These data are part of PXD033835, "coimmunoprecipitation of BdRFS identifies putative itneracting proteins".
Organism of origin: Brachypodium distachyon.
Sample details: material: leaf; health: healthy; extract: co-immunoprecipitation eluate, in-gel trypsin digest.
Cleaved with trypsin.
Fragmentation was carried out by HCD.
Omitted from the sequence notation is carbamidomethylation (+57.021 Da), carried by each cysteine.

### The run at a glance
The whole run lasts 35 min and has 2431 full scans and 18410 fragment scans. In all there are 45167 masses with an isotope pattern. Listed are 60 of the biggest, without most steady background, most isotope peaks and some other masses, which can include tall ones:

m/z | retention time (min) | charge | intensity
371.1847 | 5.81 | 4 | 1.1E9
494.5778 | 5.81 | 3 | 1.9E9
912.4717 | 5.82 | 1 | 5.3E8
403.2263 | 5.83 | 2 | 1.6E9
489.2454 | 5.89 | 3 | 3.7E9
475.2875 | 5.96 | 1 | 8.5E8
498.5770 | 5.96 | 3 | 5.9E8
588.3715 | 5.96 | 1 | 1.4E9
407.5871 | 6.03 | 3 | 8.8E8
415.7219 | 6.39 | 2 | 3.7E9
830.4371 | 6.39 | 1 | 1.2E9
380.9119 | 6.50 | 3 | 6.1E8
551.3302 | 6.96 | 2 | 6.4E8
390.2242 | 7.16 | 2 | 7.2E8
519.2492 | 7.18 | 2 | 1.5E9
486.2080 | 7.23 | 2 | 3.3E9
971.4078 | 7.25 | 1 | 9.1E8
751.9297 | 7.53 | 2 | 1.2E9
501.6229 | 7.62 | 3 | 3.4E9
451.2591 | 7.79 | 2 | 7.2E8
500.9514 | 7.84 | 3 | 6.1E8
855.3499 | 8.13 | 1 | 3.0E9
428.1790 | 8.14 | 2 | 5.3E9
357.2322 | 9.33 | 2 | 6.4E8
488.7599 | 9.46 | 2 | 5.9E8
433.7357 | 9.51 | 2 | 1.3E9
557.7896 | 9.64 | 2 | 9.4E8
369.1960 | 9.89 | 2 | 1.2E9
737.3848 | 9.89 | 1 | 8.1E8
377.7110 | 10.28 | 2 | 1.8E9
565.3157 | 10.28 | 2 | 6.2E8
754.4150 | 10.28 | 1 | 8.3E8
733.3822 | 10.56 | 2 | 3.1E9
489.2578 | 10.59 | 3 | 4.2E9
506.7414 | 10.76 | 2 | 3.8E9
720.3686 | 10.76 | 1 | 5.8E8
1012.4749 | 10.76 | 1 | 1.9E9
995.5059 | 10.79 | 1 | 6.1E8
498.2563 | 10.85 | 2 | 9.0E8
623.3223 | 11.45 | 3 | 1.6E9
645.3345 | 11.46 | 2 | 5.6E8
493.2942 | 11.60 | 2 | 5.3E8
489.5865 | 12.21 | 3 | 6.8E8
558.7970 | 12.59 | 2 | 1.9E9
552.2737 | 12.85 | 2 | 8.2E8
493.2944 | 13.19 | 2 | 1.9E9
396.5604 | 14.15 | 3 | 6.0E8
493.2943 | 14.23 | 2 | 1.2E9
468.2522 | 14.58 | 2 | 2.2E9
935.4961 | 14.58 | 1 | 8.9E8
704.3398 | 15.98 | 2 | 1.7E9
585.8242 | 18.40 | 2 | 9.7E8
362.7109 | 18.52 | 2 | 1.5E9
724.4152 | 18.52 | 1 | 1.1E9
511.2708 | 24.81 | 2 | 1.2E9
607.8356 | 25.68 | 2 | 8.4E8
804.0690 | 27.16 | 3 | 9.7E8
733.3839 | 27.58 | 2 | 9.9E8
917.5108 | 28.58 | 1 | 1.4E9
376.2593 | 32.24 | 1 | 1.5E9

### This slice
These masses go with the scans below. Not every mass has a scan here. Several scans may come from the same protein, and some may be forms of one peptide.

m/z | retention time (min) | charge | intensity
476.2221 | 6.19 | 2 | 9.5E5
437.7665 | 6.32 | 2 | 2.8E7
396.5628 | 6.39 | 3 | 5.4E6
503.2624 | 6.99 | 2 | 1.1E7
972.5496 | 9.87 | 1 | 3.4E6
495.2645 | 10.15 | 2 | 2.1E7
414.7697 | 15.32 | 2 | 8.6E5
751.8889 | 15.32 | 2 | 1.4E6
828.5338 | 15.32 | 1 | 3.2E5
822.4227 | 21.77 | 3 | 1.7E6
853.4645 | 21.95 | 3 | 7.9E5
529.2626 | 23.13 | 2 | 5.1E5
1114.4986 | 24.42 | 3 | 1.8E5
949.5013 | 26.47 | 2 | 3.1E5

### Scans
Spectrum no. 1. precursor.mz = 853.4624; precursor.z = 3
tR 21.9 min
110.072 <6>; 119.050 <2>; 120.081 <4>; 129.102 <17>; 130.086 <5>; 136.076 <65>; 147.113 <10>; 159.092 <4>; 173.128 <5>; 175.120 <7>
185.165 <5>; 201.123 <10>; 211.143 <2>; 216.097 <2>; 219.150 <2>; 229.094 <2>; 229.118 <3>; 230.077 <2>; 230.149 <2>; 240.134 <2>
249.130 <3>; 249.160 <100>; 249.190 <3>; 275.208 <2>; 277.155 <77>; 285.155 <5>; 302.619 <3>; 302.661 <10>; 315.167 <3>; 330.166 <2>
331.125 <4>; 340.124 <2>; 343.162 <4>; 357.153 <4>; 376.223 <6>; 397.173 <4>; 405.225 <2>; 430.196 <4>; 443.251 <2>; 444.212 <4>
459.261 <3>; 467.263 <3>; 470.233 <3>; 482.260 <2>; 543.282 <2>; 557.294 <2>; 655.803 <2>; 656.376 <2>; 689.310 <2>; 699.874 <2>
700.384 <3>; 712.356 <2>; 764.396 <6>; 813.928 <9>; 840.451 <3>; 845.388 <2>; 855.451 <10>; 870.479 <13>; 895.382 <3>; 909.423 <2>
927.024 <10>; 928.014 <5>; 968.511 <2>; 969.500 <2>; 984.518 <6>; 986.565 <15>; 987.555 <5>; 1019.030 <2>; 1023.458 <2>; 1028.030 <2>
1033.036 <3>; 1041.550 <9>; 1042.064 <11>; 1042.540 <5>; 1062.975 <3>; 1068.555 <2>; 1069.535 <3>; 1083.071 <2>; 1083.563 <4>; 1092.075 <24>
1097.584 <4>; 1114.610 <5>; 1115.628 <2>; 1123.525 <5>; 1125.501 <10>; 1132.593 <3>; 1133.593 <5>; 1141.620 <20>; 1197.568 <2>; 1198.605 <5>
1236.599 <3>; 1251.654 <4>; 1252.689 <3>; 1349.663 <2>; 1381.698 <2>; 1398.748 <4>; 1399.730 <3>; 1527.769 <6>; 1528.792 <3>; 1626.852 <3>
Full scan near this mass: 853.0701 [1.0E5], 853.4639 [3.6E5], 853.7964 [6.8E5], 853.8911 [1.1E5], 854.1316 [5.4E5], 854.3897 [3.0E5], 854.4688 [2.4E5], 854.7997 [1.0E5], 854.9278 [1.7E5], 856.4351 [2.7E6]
Proposed peptides: {"YLVTNDLLVEFHQPVREETKK": "99%"}
Protein: Thioredoxin reductase (LOC100829068, A0A0Q3NCX3)
What each peak is:
110.072 imm H
120.081 imm F
129.102 y1-H2O
130.086 y1-NH3
136.076 imm Y
147.113 y1
173.128 int(VT-CO)
201.123 int(VT)
216.097 int(TN)
229.118 int(DL)
230.077 int(ND)
230.149 int(TK)
249.160 a2
275.208 y2
277.155 b2
315.167 int(VTN)
331.125 int(TND)
343.162 int(NDL)
376.223 b3
430.196 int(VTND)
444.212 int(TNDL)
459.261 b4-H2O
689.310 b6-NH3
699.874 y11²⁺
764.396 y12²⁺
813.928 y13²⁺
870.479 y14²⁺
927.024 y15²⁺
984.518 y16²⁺
986.565 y8
1019.030 b17-NH3²⁺
1033.036 y17-NH3²⁺
1041.550 y17²⁺
1083.071 b18-H2O²⁺
1083.563 b18-NH3²⁺
1092.075 b18²⁺
1097.584 y9-NH3
1114.610 y9
1132.593 y19-H2O²⁺
1133.593 b19-H2O²⁺
1141.620 y19²⁺
1381.698 y11-NH3
1398.748 y11
1527.769 y12
1626.852 y13

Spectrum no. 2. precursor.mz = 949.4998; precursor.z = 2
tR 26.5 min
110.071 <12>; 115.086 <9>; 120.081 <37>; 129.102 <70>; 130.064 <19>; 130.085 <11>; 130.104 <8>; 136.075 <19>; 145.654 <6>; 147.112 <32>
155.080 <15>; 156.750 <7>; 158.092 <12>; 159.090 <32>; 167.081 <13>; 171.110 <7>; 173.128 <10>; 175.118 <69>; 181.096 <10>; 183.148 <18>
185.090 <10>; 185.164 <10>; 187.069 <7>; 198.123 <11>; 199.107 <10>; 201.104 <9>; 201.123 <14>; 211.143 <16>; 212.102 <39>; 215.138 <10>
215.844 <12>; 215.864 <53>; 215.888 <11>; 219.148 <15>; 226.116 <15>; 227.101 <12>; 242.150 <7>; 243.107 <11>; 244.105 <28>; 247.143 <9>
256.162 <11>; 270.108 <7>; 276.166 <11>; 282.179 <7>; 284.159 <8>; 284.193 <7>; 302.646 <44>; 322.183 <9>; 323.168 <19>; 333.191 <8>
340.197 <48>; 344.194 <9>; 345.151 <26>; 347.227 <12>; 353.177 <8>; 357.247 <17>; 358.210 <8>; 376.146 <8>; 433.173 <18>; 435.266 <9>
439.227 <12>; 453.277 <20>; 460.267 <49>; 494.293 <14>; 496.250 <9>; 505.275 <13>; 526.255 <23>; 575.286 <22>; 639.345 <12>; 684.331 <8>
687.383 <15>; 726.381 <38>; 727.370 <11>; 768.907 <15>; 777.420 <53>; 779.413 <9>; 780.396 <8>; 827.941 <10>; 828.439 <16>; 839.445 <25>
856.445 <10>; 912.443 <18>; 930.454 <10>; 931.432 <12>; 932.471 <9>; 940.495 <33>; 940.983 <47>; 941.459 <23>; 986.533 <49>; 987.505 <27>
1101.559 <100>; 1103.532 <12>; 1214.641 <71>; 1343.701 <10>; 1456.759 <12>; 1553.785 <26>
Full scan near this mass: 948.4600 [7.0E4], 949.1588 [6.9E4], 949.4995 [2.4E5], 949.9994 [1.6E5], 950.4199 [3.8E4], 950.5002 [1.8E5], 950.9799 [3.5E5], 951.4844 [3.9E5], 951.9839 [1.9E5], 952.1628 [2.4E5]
Proposed peptides: {"WGTPNKIDFLSLSYTR": "99%"}
Protein: Pyruvate kinase (LOC100824548, I1IUG0)
What each peak is:
120.081 imm F
136.075 imm Y
158.092 y1-NH3
159.090 imm W
173.128 int(LS-CO)
175.118 y1
181.096 int(TP-H2O)
199.107 int(TP)
201.123 int(LS)
212.102 int(PN)
244.105 b2
276.166 y2
340.197 int(PNK)
345.151 b3
439.227 y3
453.277 int(PNKI)
526.255 y4
639.345 y5
726.381 y6
768.907 y13-NH3²⁺
777.420 y13²⁺
779.413 b7-H2O
780.396 b7-NH3
827.941 y14²⁺
828.439 y14²⁺ isotope
856.445 y15²⁺
912.443 b8
940.495 precursor-H2O²⁺
940.983 precursor-NH3²⁺
986.533 y8
1101.559 y9
1214.641 y10
1456.759 y12

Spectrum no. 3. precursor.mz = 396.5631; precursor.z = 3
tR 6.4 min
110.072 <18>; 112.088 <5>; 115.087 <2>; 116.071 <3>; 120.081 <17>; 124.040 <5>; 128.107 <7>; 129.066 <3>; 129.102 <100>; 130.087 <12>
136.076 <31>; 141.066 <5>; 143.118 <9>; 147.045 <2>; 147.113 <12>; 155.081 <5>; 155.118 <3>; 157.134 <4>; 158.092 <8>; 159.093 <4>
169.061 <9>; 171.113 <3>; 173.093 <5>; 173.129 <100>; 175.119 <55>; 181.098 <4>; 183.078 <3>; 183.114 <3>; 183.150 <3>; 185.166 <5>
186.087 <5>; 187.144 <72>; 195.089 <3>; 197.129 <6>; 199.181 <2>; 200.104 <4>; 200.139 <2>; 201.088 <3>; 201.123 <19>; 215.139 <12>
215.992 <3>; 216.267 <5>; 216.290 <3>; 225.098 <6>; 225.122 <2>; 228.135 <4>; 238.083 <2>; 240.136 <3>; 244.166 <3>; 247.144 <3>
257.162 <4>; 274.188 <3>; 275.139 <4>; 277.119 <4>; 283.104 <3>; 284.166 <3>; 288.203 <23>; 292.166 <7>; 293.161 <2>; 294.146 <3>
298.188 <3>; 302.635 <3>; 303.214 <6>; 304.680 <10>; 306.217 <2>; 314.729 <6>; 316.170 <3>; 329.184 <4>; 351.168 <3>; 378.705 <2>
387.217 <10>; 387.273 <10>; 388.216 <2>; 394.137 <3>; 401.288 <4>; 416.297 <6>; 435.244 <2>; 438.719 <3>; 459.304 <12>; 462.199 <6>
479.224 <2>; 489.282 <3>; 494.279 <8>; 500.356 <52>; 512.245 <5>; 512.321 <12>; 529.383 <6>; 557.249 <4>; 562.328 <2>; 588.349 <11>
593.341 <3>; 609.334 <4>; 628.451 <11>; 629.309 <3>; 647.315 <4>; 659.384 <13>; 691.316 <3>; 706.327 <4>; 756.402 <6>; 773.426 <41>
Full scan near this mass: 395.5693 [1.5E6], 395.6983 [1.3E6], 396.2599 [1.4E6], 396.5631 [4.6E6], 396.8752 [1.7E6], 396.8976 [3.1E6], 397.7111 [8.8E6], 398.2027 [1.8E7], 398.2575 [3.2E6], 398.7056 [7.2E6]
Proposed peptides: {"TVTINAEGVKR": "99%"}
Protein: Proteasome subunit beta (LOC100830544, I1H1Q7)
What each peak is:
112.088 imm R-NH3
158.092 y1-NH3
173.129 a2
175.119 y1
183.114 b2-H2O
201.123 b2
303.214 y2
329.184 int(TIN)
378.705 y7-NH3²⁺
387.217 y7²⁺
435.244 y8-NH3²⁺
459.304 y4
494.279 y9²⁺
588.349 y5
659.384 y6
756.402 y7-NH3
773.426 y7

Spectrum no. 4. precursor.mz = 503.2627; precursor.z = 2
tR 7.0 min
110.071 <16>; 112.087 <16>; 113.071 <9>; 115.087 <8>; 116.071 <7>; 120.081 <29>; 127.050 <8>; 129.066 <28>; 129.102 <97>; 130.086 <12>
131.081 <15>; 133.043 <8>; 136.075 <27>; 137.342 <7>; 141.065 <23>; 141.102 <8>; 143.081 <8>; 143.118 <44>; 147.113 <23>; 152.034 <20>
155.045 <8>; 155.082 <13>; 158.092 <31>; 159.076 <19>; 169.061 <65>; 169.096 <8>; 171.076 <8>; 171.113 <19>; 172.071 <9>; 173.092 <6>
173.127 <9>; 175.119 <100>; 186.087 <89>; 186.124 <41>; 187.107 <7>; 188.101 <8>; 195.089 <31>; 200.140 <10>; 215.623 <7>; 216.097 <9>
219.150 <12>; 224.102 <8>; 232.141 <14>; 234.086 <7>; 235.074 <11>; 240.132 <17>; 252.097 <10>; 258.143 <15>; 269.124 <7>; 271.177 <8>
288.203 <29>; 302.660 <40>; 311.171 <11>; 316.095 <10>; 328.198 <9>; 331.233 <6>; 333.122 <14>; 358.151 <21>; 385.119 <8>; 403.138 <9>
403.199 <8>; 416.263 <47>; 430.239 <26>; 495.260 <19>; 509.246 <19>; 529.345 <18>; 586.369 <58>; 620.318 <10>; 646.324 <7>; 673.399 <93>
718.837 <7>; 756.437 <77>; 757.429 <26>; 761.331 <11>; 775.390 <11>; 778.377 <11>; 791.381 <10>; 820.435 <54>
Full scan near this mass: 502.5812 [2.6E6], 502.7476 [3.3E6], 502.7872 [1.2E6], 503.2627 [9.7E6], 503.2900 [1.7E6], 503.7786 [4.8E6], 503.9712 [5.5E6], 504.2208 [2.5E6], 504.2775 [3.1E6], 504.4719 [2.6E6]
Proposed peptides: {"GQM(+15.99)SGIQLR": "99%"}
Protein: Thioredoxin reductase (LOC100829068, A0A0Q3NCX3)
What each peak is:
112.087 imm R-NH3
158.092 a2
169.061 b2-NH3
175.119 y1
186.087 b2
240.132 int(SGI-H2O)
258.143 int(SGI)
269.124 b3-CH4SO
271.177 y2-NH3
288.203 y2
316.095 b3-NH3
328.198 y6-H2O²⁺
333.122 b3
416.263 y3
529.345 y4
586.369 y5
673.399 y6
756.437 y7-CH4SO
820.435 y7

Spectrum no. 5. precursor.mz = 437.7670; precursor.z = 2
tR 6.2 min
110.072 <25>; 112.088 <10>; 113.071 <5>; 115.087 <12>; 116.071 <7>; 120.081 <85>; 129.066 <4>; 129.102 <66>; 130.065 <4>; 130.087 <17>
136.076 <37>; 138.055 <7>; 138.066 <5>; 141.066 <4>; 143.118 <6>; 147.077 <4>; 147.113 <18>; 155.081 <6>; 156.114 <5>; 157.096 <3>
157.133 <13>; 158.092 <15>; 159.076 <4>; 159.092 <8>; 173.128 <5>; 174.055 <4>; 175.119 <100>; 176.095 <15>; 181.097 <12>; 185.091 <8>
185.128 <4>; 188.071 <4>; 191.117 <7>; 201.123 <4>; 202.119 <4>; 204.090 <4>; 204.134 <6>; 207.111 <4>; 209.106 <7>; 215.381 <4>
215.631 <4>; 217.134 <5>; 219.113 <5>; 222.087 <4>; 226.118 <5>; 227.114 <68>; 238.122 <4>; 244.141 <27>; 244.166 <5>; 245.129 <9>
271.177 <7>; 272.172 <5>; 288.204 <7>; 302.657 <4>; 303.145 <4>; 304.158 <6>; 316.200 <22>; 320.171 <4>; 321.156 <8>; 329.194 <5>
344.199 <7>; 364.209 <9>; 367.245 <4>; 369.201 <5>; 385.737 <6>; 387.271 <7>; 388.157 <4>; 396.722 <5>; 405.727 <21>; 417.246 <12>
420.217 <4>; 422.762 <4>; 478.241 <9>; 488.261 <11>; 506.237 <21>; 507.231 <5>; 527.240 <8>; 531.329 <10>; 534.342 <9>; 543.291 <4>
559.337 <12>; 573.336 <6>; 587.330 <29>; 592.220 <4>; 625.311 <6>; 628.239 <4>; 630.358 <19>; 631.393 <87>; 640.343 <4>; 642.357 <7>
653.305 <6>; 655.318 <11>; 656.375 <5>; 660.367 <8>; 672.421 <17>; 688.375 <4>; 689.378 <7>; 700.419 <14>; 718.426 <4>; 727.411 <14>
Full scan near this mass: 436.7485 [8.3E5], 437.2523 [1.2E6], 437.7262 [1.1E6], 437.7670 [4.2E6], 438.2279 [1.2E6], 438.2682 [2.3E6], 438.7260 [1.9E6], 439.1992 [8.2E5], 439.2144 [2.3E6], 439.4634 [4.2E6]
Proposed peptides: {"SRPFVIR": "95%"}
Protein: Thioredoxin reductase (LOC100829068, A0A0Q3NCX3)
What each peak is:
112.088 imm R-NH3
120.081 imm F
158.092 y1-NH3
175.119 y1
217.134 int(PF-CO)
227.114 b2-NH3
244.141 b2
245.129 int(PF)
271.177 y2-NH3
288.204 y2
316.200 y5²⁺
344.199 int(PFV)
385.737 y6-NH3²⁺
387.271 y3
488.261 b4
534.342 y4
559.337 a5
587.330 b5
631.393 y5
672.421 a6
700.419 b6

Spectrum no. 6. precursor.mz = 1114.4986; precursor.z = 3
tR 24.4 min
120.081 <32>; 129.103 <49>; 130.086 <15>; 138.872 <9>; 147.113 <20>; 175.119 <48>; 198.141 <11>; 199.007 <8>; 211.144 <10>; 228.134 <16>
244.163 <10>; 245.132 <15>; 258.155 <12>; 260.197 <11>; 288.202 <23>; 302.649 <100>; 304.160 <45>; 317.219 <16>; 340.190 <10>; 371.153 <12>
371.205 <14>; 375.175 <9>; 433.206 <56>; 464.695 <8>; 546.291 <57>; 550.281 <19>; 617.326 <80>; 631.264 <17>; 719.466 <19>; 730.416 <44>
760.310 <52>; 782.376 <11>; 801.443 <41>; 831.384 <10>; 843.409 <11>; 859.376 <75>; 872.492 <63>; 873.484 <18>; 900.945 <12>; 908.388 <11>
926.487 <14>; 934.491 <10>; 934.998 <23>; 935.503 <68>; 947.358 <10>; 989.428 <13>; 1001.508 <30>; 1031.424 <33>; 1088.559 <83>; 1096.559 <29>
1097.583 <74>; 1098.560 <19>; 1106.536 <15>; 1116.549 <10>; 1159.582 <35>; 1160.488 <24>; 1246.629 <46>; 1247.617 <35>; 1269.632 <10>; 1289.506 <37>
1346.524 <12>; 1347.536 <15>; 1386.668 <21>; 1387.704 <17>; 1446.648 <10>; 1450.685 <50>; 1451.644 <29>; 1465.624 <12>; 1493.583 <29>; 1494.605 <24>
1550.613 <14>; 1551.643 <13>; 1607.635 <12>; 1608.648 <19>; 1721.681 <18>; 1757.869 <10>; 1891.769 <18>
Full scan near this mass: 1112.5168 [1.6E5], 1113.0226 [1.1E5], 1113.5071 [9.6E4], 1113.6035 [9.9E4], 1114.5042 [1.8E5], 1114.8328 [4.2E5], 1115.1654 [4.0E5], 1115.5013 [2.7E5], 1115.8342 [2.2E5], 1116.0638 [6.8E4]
Proposed peptides: {"TRDEEEVGDEEGFGGGGGLGM(+15.99)SASEAALALEER": "99%"}
Protein: 30S ribosomal protein S6 alpha, chloroplastic (LOC100828463, I1GKZ6)
What each peak is:
120.081 imm F
175.119 y1
228.134 int(GGL)
258.155 b2
304.160 y2
433.206 y3
546.291 y4
617.326 y5
631.264 b5
730.416 y6
760.310 b6
782.376 y15²⁺
801.443 y7
831.384 a7
859.376 b7
872.492 y8
1001.508 y9
1031.424 b9
1088.559 y10
1159.582 y11
1160.488 b10
1246.629 y12
1289.506 b11
1346.524 b12
1347.536 b12 isotope
1446.648 b30-NH3²⁺
1450.685 y14
1493.583 b13
1550.613 b14
1607.635 b15
1608.648 b15 isotope
1721.681 b17
1891.769 b19

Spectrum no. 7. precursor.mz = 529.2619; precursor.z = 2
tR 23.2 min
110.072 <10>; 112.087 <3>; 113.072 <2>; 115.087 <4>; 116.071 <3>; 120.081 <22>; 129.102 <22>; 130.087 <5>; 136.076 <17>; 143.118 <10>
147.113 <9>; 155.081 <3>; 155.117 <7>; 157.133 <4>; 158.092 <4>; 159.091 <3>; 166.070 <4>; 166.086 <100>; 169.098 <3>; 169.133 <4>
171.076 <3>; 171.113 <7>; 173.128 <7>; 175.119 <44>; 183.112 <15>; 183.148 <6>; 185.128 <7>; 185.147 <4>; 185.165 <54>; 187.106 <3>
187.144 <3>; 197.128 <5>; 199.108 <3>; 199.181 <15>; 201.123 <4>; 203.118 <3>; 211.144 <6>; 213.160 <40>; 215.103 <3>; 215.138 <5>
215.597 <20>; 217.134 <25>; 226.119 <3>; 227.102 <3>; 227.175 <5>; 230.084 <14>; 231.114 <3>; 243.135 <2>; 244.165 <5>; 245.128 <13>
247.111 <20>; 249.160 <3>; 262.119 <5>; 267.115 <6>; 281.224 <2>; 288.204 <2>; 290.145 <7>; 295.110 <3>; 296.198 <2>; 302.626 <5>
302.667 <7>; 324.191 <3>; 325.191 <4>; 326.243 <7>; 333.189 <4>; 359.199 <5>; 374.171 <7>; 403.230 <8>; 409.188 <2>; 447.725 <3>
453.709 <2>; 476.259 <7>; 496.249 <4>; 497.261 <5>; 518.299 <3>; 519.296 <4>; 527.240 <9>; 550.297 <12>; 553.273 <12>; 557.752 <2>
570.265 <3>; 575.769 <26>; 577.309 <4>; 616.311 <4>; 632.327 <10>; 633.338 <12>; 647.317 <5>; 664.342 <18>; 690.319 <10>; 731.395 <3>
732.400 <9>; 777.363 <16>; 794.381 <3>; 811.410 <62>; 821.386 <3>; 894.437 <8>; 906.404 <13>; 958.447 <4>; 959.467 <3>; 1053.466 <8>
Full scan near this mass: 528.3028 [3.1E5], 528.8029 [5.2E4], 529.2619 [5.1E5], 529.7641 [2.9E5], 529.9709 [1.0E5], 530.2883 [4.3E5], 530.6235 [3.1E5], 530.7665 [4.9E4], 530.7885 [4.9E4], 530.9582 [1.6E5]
Proposed peptides: {"VM(+15.99)FNFLDR": "99%"}
Protein: Large ribosomal subunit protein uL5c (LOC100837519, I1HAB3)
What each peak is:
112.087 imm R-NH3
120.081 imm F
158.092 y1-NH3
175.119 y1
183.112 b2-CH4SO
247.111 b2
290.145 y2
403.230 y3
409.188 int(FNF)
497.261 precursor-CH4SO²⁺
550.297 y4
647.317 y5-NH3
664.342 y5
794.381 y6-NH3
811.410 y6
958.447 y7

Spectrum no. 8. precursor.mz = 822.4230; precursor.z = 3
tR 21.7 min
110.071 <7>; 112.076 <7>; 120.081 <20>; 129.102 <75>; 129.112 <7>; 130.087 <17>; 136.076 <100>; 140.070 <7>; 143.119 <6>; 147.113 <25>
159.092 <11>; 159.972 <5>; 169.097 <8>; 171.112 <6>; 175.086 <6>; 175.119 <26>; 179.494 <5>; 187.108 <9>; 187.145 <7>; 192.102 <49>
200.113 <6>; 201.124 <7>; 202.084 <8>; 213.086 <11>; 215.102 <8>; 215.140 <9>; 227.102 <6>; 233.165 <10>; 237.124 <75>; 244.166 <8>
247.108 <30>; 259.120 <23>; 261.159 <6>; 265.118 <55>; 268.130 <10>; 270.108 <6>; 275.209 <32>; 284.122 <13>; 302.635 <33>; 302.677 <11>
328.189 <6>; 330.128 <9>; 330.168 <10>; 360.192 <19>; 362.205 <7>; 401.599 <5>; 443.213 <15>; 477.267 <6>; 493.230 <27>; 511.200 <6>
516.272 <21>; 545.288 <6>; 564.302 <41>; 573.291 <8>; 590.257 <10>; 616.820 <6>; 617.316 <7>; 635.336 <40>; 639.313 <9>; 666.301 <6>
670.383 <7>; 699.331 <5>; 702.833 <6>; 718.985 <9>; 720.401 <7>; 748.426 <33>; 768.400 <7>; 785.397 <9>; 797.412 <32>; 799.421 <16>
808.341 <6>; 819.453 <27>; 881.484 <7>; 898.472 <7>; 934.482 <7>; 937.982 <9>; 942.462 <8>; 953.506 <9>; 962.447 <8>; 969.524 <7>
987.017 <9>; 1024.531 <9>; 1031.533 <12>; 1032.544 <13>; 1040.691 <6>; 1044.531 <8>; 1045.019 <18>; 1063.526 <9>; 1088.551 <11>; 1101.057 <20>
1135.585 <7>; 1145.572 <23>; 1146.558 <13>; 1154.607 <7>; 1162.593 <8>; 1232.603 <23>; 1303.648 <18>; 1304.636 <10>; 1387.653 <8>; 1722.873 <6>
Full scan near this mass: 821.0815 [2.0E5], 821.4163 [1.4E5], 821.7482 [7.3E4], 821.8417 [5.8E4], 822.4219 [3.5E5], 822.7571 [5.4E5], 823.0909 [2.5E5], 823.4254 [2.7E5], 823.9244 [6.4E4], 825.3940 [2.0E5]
Proposed peptides: {"YTLDVDLKDVASGGPDALASSDKK": "99%"}
Protein: 60S ribosomal protein L27 (LOC100826008, I1GVB7)
What each peak is:
129.102 y1-H2O
130.087 y1-NH3
136.076 imm Y
143.119 int(VA-CO)
147.113 y1
171.112 int(VA)
187.108 y3-NH3²⁺
187.145 int(TL-CO)
202.084 int(SGG)
213.086 int(PD)
215.102 int(DV)
215.140 int(TL)
237.124 a2
247.108 b2-H2O
265.118 b2
270.108 int(GPD)
275.209 y2
284.122 int(PDA)
328.189 int(LDV)
330.128 int(DVD)
330.168 int(TLD)
360.192 b3-H2O
443.213 int(LDVD)
477.267 y4
493.230 b4
516.272 y10²⁺
564.302 y5
573.291 y12²⁺
616.820 y13²⁺
617.316 b11²⁺
635.336 y6
748.426 y7
819.453 y8
934.482 y9
942.462 b19-H2O²⁺
987.017 y20²⁺
1031.533 y10
1032.544 y10 isotope
1044.531 y21²⁺
1063.526 b9
1088.551 y11
1101.057 y22²⁺
1145.572 y12
1162.593 b10
1232.603 y13
1303.648 y14

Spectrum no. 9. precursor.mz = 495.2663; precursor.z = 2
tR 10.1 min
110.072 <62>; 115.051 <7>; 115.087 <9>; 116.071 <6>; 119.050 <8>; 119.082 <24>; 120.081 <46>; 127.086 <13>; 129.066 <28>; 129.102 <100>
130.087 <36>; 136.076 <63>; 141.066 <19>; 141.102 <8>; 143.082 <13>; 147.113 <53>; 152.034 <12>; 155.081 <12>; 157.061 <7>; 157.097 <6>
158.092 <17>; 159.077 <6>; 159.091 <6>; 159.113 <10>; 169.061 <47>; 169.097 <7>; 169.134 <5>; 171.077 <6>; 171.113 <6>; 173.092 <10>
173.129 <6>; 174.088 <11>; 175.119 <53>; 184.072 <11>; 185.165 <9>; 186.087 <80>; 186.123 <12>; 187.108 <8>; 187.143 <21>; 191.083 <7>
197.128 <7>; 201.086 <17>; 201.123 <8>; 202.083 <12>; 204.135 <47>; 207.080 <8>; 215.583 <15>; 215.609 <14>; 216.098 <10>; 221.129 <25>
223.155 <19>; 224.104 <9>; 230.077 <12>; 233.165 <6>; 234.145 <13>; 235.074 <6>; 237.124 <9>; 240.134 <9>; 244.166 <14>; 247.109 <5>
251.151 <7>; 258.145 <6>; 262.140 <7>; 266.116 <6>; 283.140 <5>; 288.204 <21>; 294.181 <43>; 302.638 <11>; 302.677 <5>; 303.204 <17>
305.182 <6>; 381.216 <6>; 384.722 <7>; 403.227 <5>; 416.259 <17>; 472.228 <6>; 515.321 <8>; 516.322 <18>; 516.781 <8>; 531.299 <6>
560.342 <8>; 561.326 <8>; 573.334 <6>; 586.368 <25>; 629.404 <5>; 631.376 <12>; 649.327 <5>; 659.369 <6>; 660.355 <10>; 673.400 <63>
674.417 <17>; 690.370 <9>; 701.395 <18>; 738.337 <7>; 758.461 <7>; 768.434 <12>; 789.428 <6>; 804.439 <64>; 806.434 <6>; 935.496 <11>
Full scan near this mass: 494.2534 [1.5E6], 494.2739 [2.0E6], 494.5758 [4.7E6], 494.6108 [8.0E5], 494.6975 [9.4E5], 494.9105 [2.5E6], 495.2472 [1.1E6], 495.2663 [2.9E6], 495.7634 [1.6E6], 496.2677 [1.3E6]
Compared with scan 4, the neutral mass is about 15.99 Da lighter. The peaks in common include scan 4's b2, y1, y2, y3, y5 and y6. Moved by the same mass: that scan's y7 to 804.439.
Proposed peptides: {"GQMSGIQLR": "99%"}
Protein: Thioredoxin reductase (LOC100829068, A0A0Q3NCX3)
What each peak is:
158.092 a2
169.061 b2-NH3
175.119 y1
186.087 b2
240.134 int(SGI-H2O)
258.145 int(SGI)
288.204 y2
416.259 y3
586.368 y5
673.400 y6
804.439 y7

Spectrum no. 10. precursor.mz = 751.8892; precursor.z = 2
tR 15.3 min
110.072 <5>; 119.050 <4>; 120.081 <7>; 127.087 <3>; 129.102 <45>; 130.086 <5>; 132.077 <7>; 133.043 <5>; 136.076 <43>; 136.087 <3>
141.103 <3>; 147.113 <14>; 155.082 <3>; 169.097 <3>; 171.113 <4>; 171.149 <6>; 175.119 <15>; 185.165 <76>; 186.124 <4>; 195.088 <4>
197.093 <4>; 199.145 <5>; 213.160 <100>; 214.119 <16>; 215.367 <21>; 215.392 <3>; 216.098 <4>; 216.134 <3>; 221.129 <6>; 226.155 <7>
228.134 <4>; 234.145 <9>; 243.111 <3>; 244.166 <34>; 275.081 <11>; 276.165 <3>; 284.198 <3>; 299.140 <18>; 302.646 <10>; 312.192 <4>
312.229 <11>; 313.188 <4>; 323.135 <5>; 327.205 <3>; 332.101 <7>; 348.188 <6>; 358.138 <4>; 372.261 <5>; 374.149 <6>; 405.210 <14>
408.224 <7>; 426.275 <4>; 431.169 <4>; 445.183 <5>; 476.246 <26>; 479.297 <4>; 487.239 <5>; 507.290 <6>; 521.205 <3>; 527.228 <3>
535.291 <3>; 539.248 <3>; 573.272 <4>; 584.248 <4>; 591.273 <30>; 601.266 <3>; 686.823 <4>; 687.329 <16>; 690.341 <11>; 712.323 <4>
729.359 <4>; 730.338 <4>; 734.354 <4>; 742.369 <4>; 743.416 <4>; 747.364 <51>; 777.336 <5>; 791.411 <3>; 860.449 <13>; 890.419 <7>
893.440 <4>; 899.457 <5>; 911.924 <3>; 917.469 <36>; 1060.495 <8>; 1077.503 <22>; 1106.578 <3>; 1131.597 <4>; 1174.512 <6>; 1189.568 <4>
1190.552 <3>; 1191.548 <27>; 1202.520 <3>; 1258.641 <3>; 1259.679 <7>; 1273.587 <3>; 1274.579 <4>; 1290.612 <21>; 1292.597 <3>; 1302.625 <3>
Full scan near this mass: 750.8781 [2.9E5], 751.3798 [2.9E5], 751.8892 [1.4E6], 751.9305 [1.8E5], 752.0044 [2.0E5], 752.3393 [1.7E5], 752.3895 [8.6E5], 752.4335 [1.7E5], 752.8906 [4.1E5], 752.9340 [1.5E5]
Proposed peptides: {"IVVNCGLGVDAGNSK": "99%"}
Protein: Large ribosomal subunit protein uL5c (LOC100837519, I1HAB3)
What each peak is:
129.102 y1-H2O
130.086 y1-NH3
133.043 imm C(cam)
147.113 y1
171.113 int(GL)
171.149 int(VV-CO)
185.165 a2
186.124 int(VN-CO)
199.145 int(VV)
213.160 b2
214.119 int(VN)
216.134 y2-H2O
228.134 int(GLG)
234.145 y2
243.111 int(AGN)
275.081 int(NC)
312.229 b3
313.188 int(VVN)
327.205 int(GLGV)
332.101 int(NCG)
348.188 y3
358.138 int(DAGN)
374.149 int(VNC)
405.210 y4
426.275 b4
431.169 int(VNCG)
445.183 int(NCGL)
476.246 y5
591.273 y6
690.341 y7
729.359 y8-H2O
730.338 y8-NH3
747.364 y8
860.449 y9
899.457 y10-H2O
917.469 y10
1077.503 y11
1174.512 y12-NH3
1191.548 y12
1273.587 y13-NH3
1274.579 y13-NH3 isotope
1290.612 y13

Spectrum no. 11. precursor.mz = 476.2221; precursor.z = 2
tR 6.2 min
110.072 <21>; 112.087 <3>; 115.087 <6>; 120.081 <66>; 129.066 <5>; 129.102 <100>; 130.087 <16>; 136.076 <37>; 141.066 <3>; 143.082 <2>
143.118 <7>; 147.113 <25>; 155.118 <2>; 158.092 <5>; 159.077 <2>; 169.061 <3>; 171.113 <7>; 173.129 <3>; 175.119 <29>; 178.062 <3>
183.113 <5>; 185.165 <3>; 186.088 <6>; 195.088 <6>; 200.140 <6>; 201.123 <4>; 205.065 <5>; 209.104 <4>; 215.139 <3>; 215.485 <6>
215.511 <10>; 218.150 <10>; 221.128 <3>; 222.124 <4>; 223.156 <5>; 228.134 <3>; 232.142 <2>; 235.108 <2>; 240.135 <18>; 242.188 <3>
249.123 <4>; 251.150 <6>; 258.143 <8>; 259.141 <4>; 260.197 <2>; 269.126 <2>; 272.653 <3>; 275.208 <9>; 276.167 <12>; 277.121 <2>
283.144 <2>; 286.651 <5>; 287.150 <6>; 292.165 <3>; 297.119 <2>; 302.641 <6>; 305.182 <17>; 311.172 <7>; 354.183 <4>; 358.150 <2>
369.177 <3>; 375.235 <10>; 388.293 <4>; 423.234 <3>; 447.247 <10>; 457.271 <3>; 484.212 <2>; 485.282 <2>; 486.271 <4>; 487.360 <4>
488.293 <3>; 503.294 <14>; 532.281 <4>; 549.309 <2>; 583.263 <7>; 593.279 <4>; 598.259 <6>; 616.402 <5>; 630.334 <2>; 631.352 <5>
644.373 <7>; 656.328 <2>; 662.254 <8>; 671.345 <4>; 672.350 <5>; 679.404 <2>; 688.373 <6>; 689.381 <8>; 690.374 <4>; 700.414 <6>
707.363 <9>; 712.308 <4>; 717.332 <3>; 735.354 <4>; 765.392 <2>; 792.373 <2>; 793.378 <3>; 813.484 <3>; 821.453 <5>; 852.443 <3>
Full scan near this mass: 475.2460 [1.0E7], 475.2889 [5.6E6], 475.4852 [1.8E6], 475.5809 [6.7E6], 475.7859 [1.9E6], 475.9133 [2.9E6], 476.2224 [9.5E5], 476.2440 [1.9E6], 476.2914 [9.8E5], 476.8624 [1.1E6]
Proposed peptides: {"(-17.03)-QKECFTR": "98%"}
Protein: Aminopeptidase P N-terminal domain-containing protein (LOC100835136, A0A0Q3HCZ3)
What each peak is:
112.087 imm R-NH3
120.081 imm F
158.092 y1-NH3
175.119 y1
222.124 b2-H2O
240.135 b2
259.141 y2-NH3
276.167 y2
369.177 b3
423.234 y3
583.263 y4
712.308 y5

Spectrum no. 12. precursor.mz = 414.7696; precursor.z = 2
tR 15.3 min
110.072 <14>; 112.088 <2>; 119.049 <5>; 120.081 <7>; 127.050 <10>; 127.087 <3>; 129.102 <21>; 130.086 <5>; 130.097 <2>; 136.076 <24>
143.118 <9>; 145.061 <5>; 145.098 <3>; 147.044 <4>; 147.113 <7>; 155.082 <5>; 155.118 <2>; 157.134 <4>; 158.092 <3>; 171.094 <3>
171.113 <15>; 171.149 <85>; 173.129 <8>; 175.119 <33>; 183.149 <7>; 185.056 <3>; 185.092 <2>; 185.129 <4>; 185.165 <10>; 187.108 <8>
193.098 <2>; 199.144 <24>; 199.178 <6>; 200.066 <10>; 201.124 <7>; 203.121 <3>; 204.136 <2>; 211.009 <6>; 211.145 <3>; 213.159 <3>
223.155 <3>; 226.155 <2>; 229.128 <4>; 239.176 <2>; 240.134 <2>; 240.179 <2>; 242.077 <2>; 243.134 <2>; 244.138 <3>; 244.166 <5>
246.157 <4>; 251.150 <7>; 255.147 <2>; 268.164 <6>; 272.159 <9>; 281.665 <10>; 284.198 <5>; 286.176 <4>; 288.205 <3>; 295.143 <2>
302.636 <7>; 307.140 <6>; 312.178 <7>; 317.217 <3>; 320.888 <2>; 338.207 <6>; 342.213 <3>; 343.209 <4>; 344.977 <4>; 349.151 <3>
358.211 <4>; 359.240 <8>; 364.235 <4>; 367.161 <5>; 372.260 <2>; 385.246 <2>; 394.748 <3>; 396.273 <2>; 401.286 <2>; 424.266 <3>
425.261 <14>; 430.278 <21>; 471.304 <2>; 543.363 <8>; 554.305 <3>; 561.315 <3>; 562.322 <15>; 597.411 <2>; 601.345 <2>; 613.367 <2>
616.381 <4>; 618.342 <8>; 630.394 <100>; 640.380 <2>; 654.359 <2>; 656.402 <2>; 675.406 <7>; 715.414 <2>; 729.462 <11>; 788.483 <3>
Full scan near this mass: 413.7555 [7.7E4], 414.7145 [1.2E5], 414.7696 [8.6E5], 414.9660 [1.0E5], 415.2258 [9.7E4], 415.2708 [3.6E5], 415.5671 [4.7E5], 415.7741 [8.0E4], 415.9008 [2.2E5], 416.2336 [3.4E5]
Proposed peptides: {"VVSLAIAR": "99%"}
Protein: Proteasome subunit beta (LOC100830544, I1H1Q7)
What each peak is:
112.088 imm R-NH3
157.134 int(LA-CO)
158.092 y1-NH3
171.149 a2
173.129 int(SL-CO)
175.119 y1
185.129 int(LA)
187.108 int(VS)
199.144 b2
201.124 int(SL)
229.128 y2-NH3
246.157 y2
268.164 b3-H2O
272.159 int(SLA)
286.176 b3
342.213 y3-NH3
359.240 y3
385.246 int(SLAI)
430.278 y4
543.363 y5
613.367 y6-NH3
630.394 y6
729.462 y7

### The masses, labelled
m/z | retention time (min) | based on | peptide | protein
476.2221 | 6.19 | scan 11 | (-17.03)-QKECFTR | Aminopeptidase P N-terminal domain-containing protein (A0A0Q3HCZ3)
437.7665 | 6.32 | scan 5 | SRPFVIR | Thioredoxin reductase (A0A0Q3NCX3)
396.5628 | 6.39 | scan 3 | TVTINAEGVKR | Proteasome subunit beta (I1H1Q7)
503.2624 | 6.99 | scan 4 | GQM(+15.99)SGIQLR | Thioredoxin reductase (A0A0Q3NCX3)
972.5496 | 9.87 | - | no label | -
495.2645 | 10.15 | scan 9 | GQMSGIQLR | Thioredoxin reductase (A0A0Q3NCX3)
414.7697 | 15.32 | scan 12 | VVSLAIAR | Proteasome subunit beta (I1H1Q7)
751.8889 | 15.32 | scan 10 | IVVNCGLGVDAGNSK | Large ribosomal subunit protein uL5c (I1HAB3)
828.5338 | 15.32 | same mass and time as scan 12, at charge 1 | VVSLAIAR | Proteasome subunit beta (I1H1Q7)
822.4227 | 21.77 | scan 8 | YTLDVDLKDVASGGPDALASSDKK | 60S ribosomal protein L27 (I1GVB7)
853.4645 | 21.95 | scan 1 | YLVTNDLLVEFHQPVREETKK | Thioredoxin reductase (A0A0Q3NCX3)
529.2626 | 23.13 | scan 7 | VM(+15.99)FNFLDR | Large ribosomal subunit protein uL5c (I1HAB3)
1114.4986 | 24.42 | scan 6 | TRDEEEVGDEEGFGGGGGLGM(+15.99)SASEAALALEER | 30S ribosomal protein S6 alpha, chloroplastic (I1GKZ6)
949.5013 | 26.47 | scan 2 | WGTPNKIDFLSLSYTR | Pyruvate kinase (I1IUG0)

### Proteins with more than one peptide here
- Scans 1, 4, 5 and 9: 3 peptides of Thioredoxin reductase (LOC100829068, A0A0Q3NCX3). These scans cover residues 167-173, 291-299 and 384-404 of its 523 residues.
- Scans 3 and 12: 2 peptides of Proteasome subunit beta (LOC100830544, I1H1Q7). These scans cover residues 180-187 and 197-207 of its 242 residues.
- Scans 7 and 10: 2 peptides of Large ribosomal subunit protein uL5c (LOC100837519, I1HAB3). These scans cover residues 108-122 and 169-176 of its 278 residues.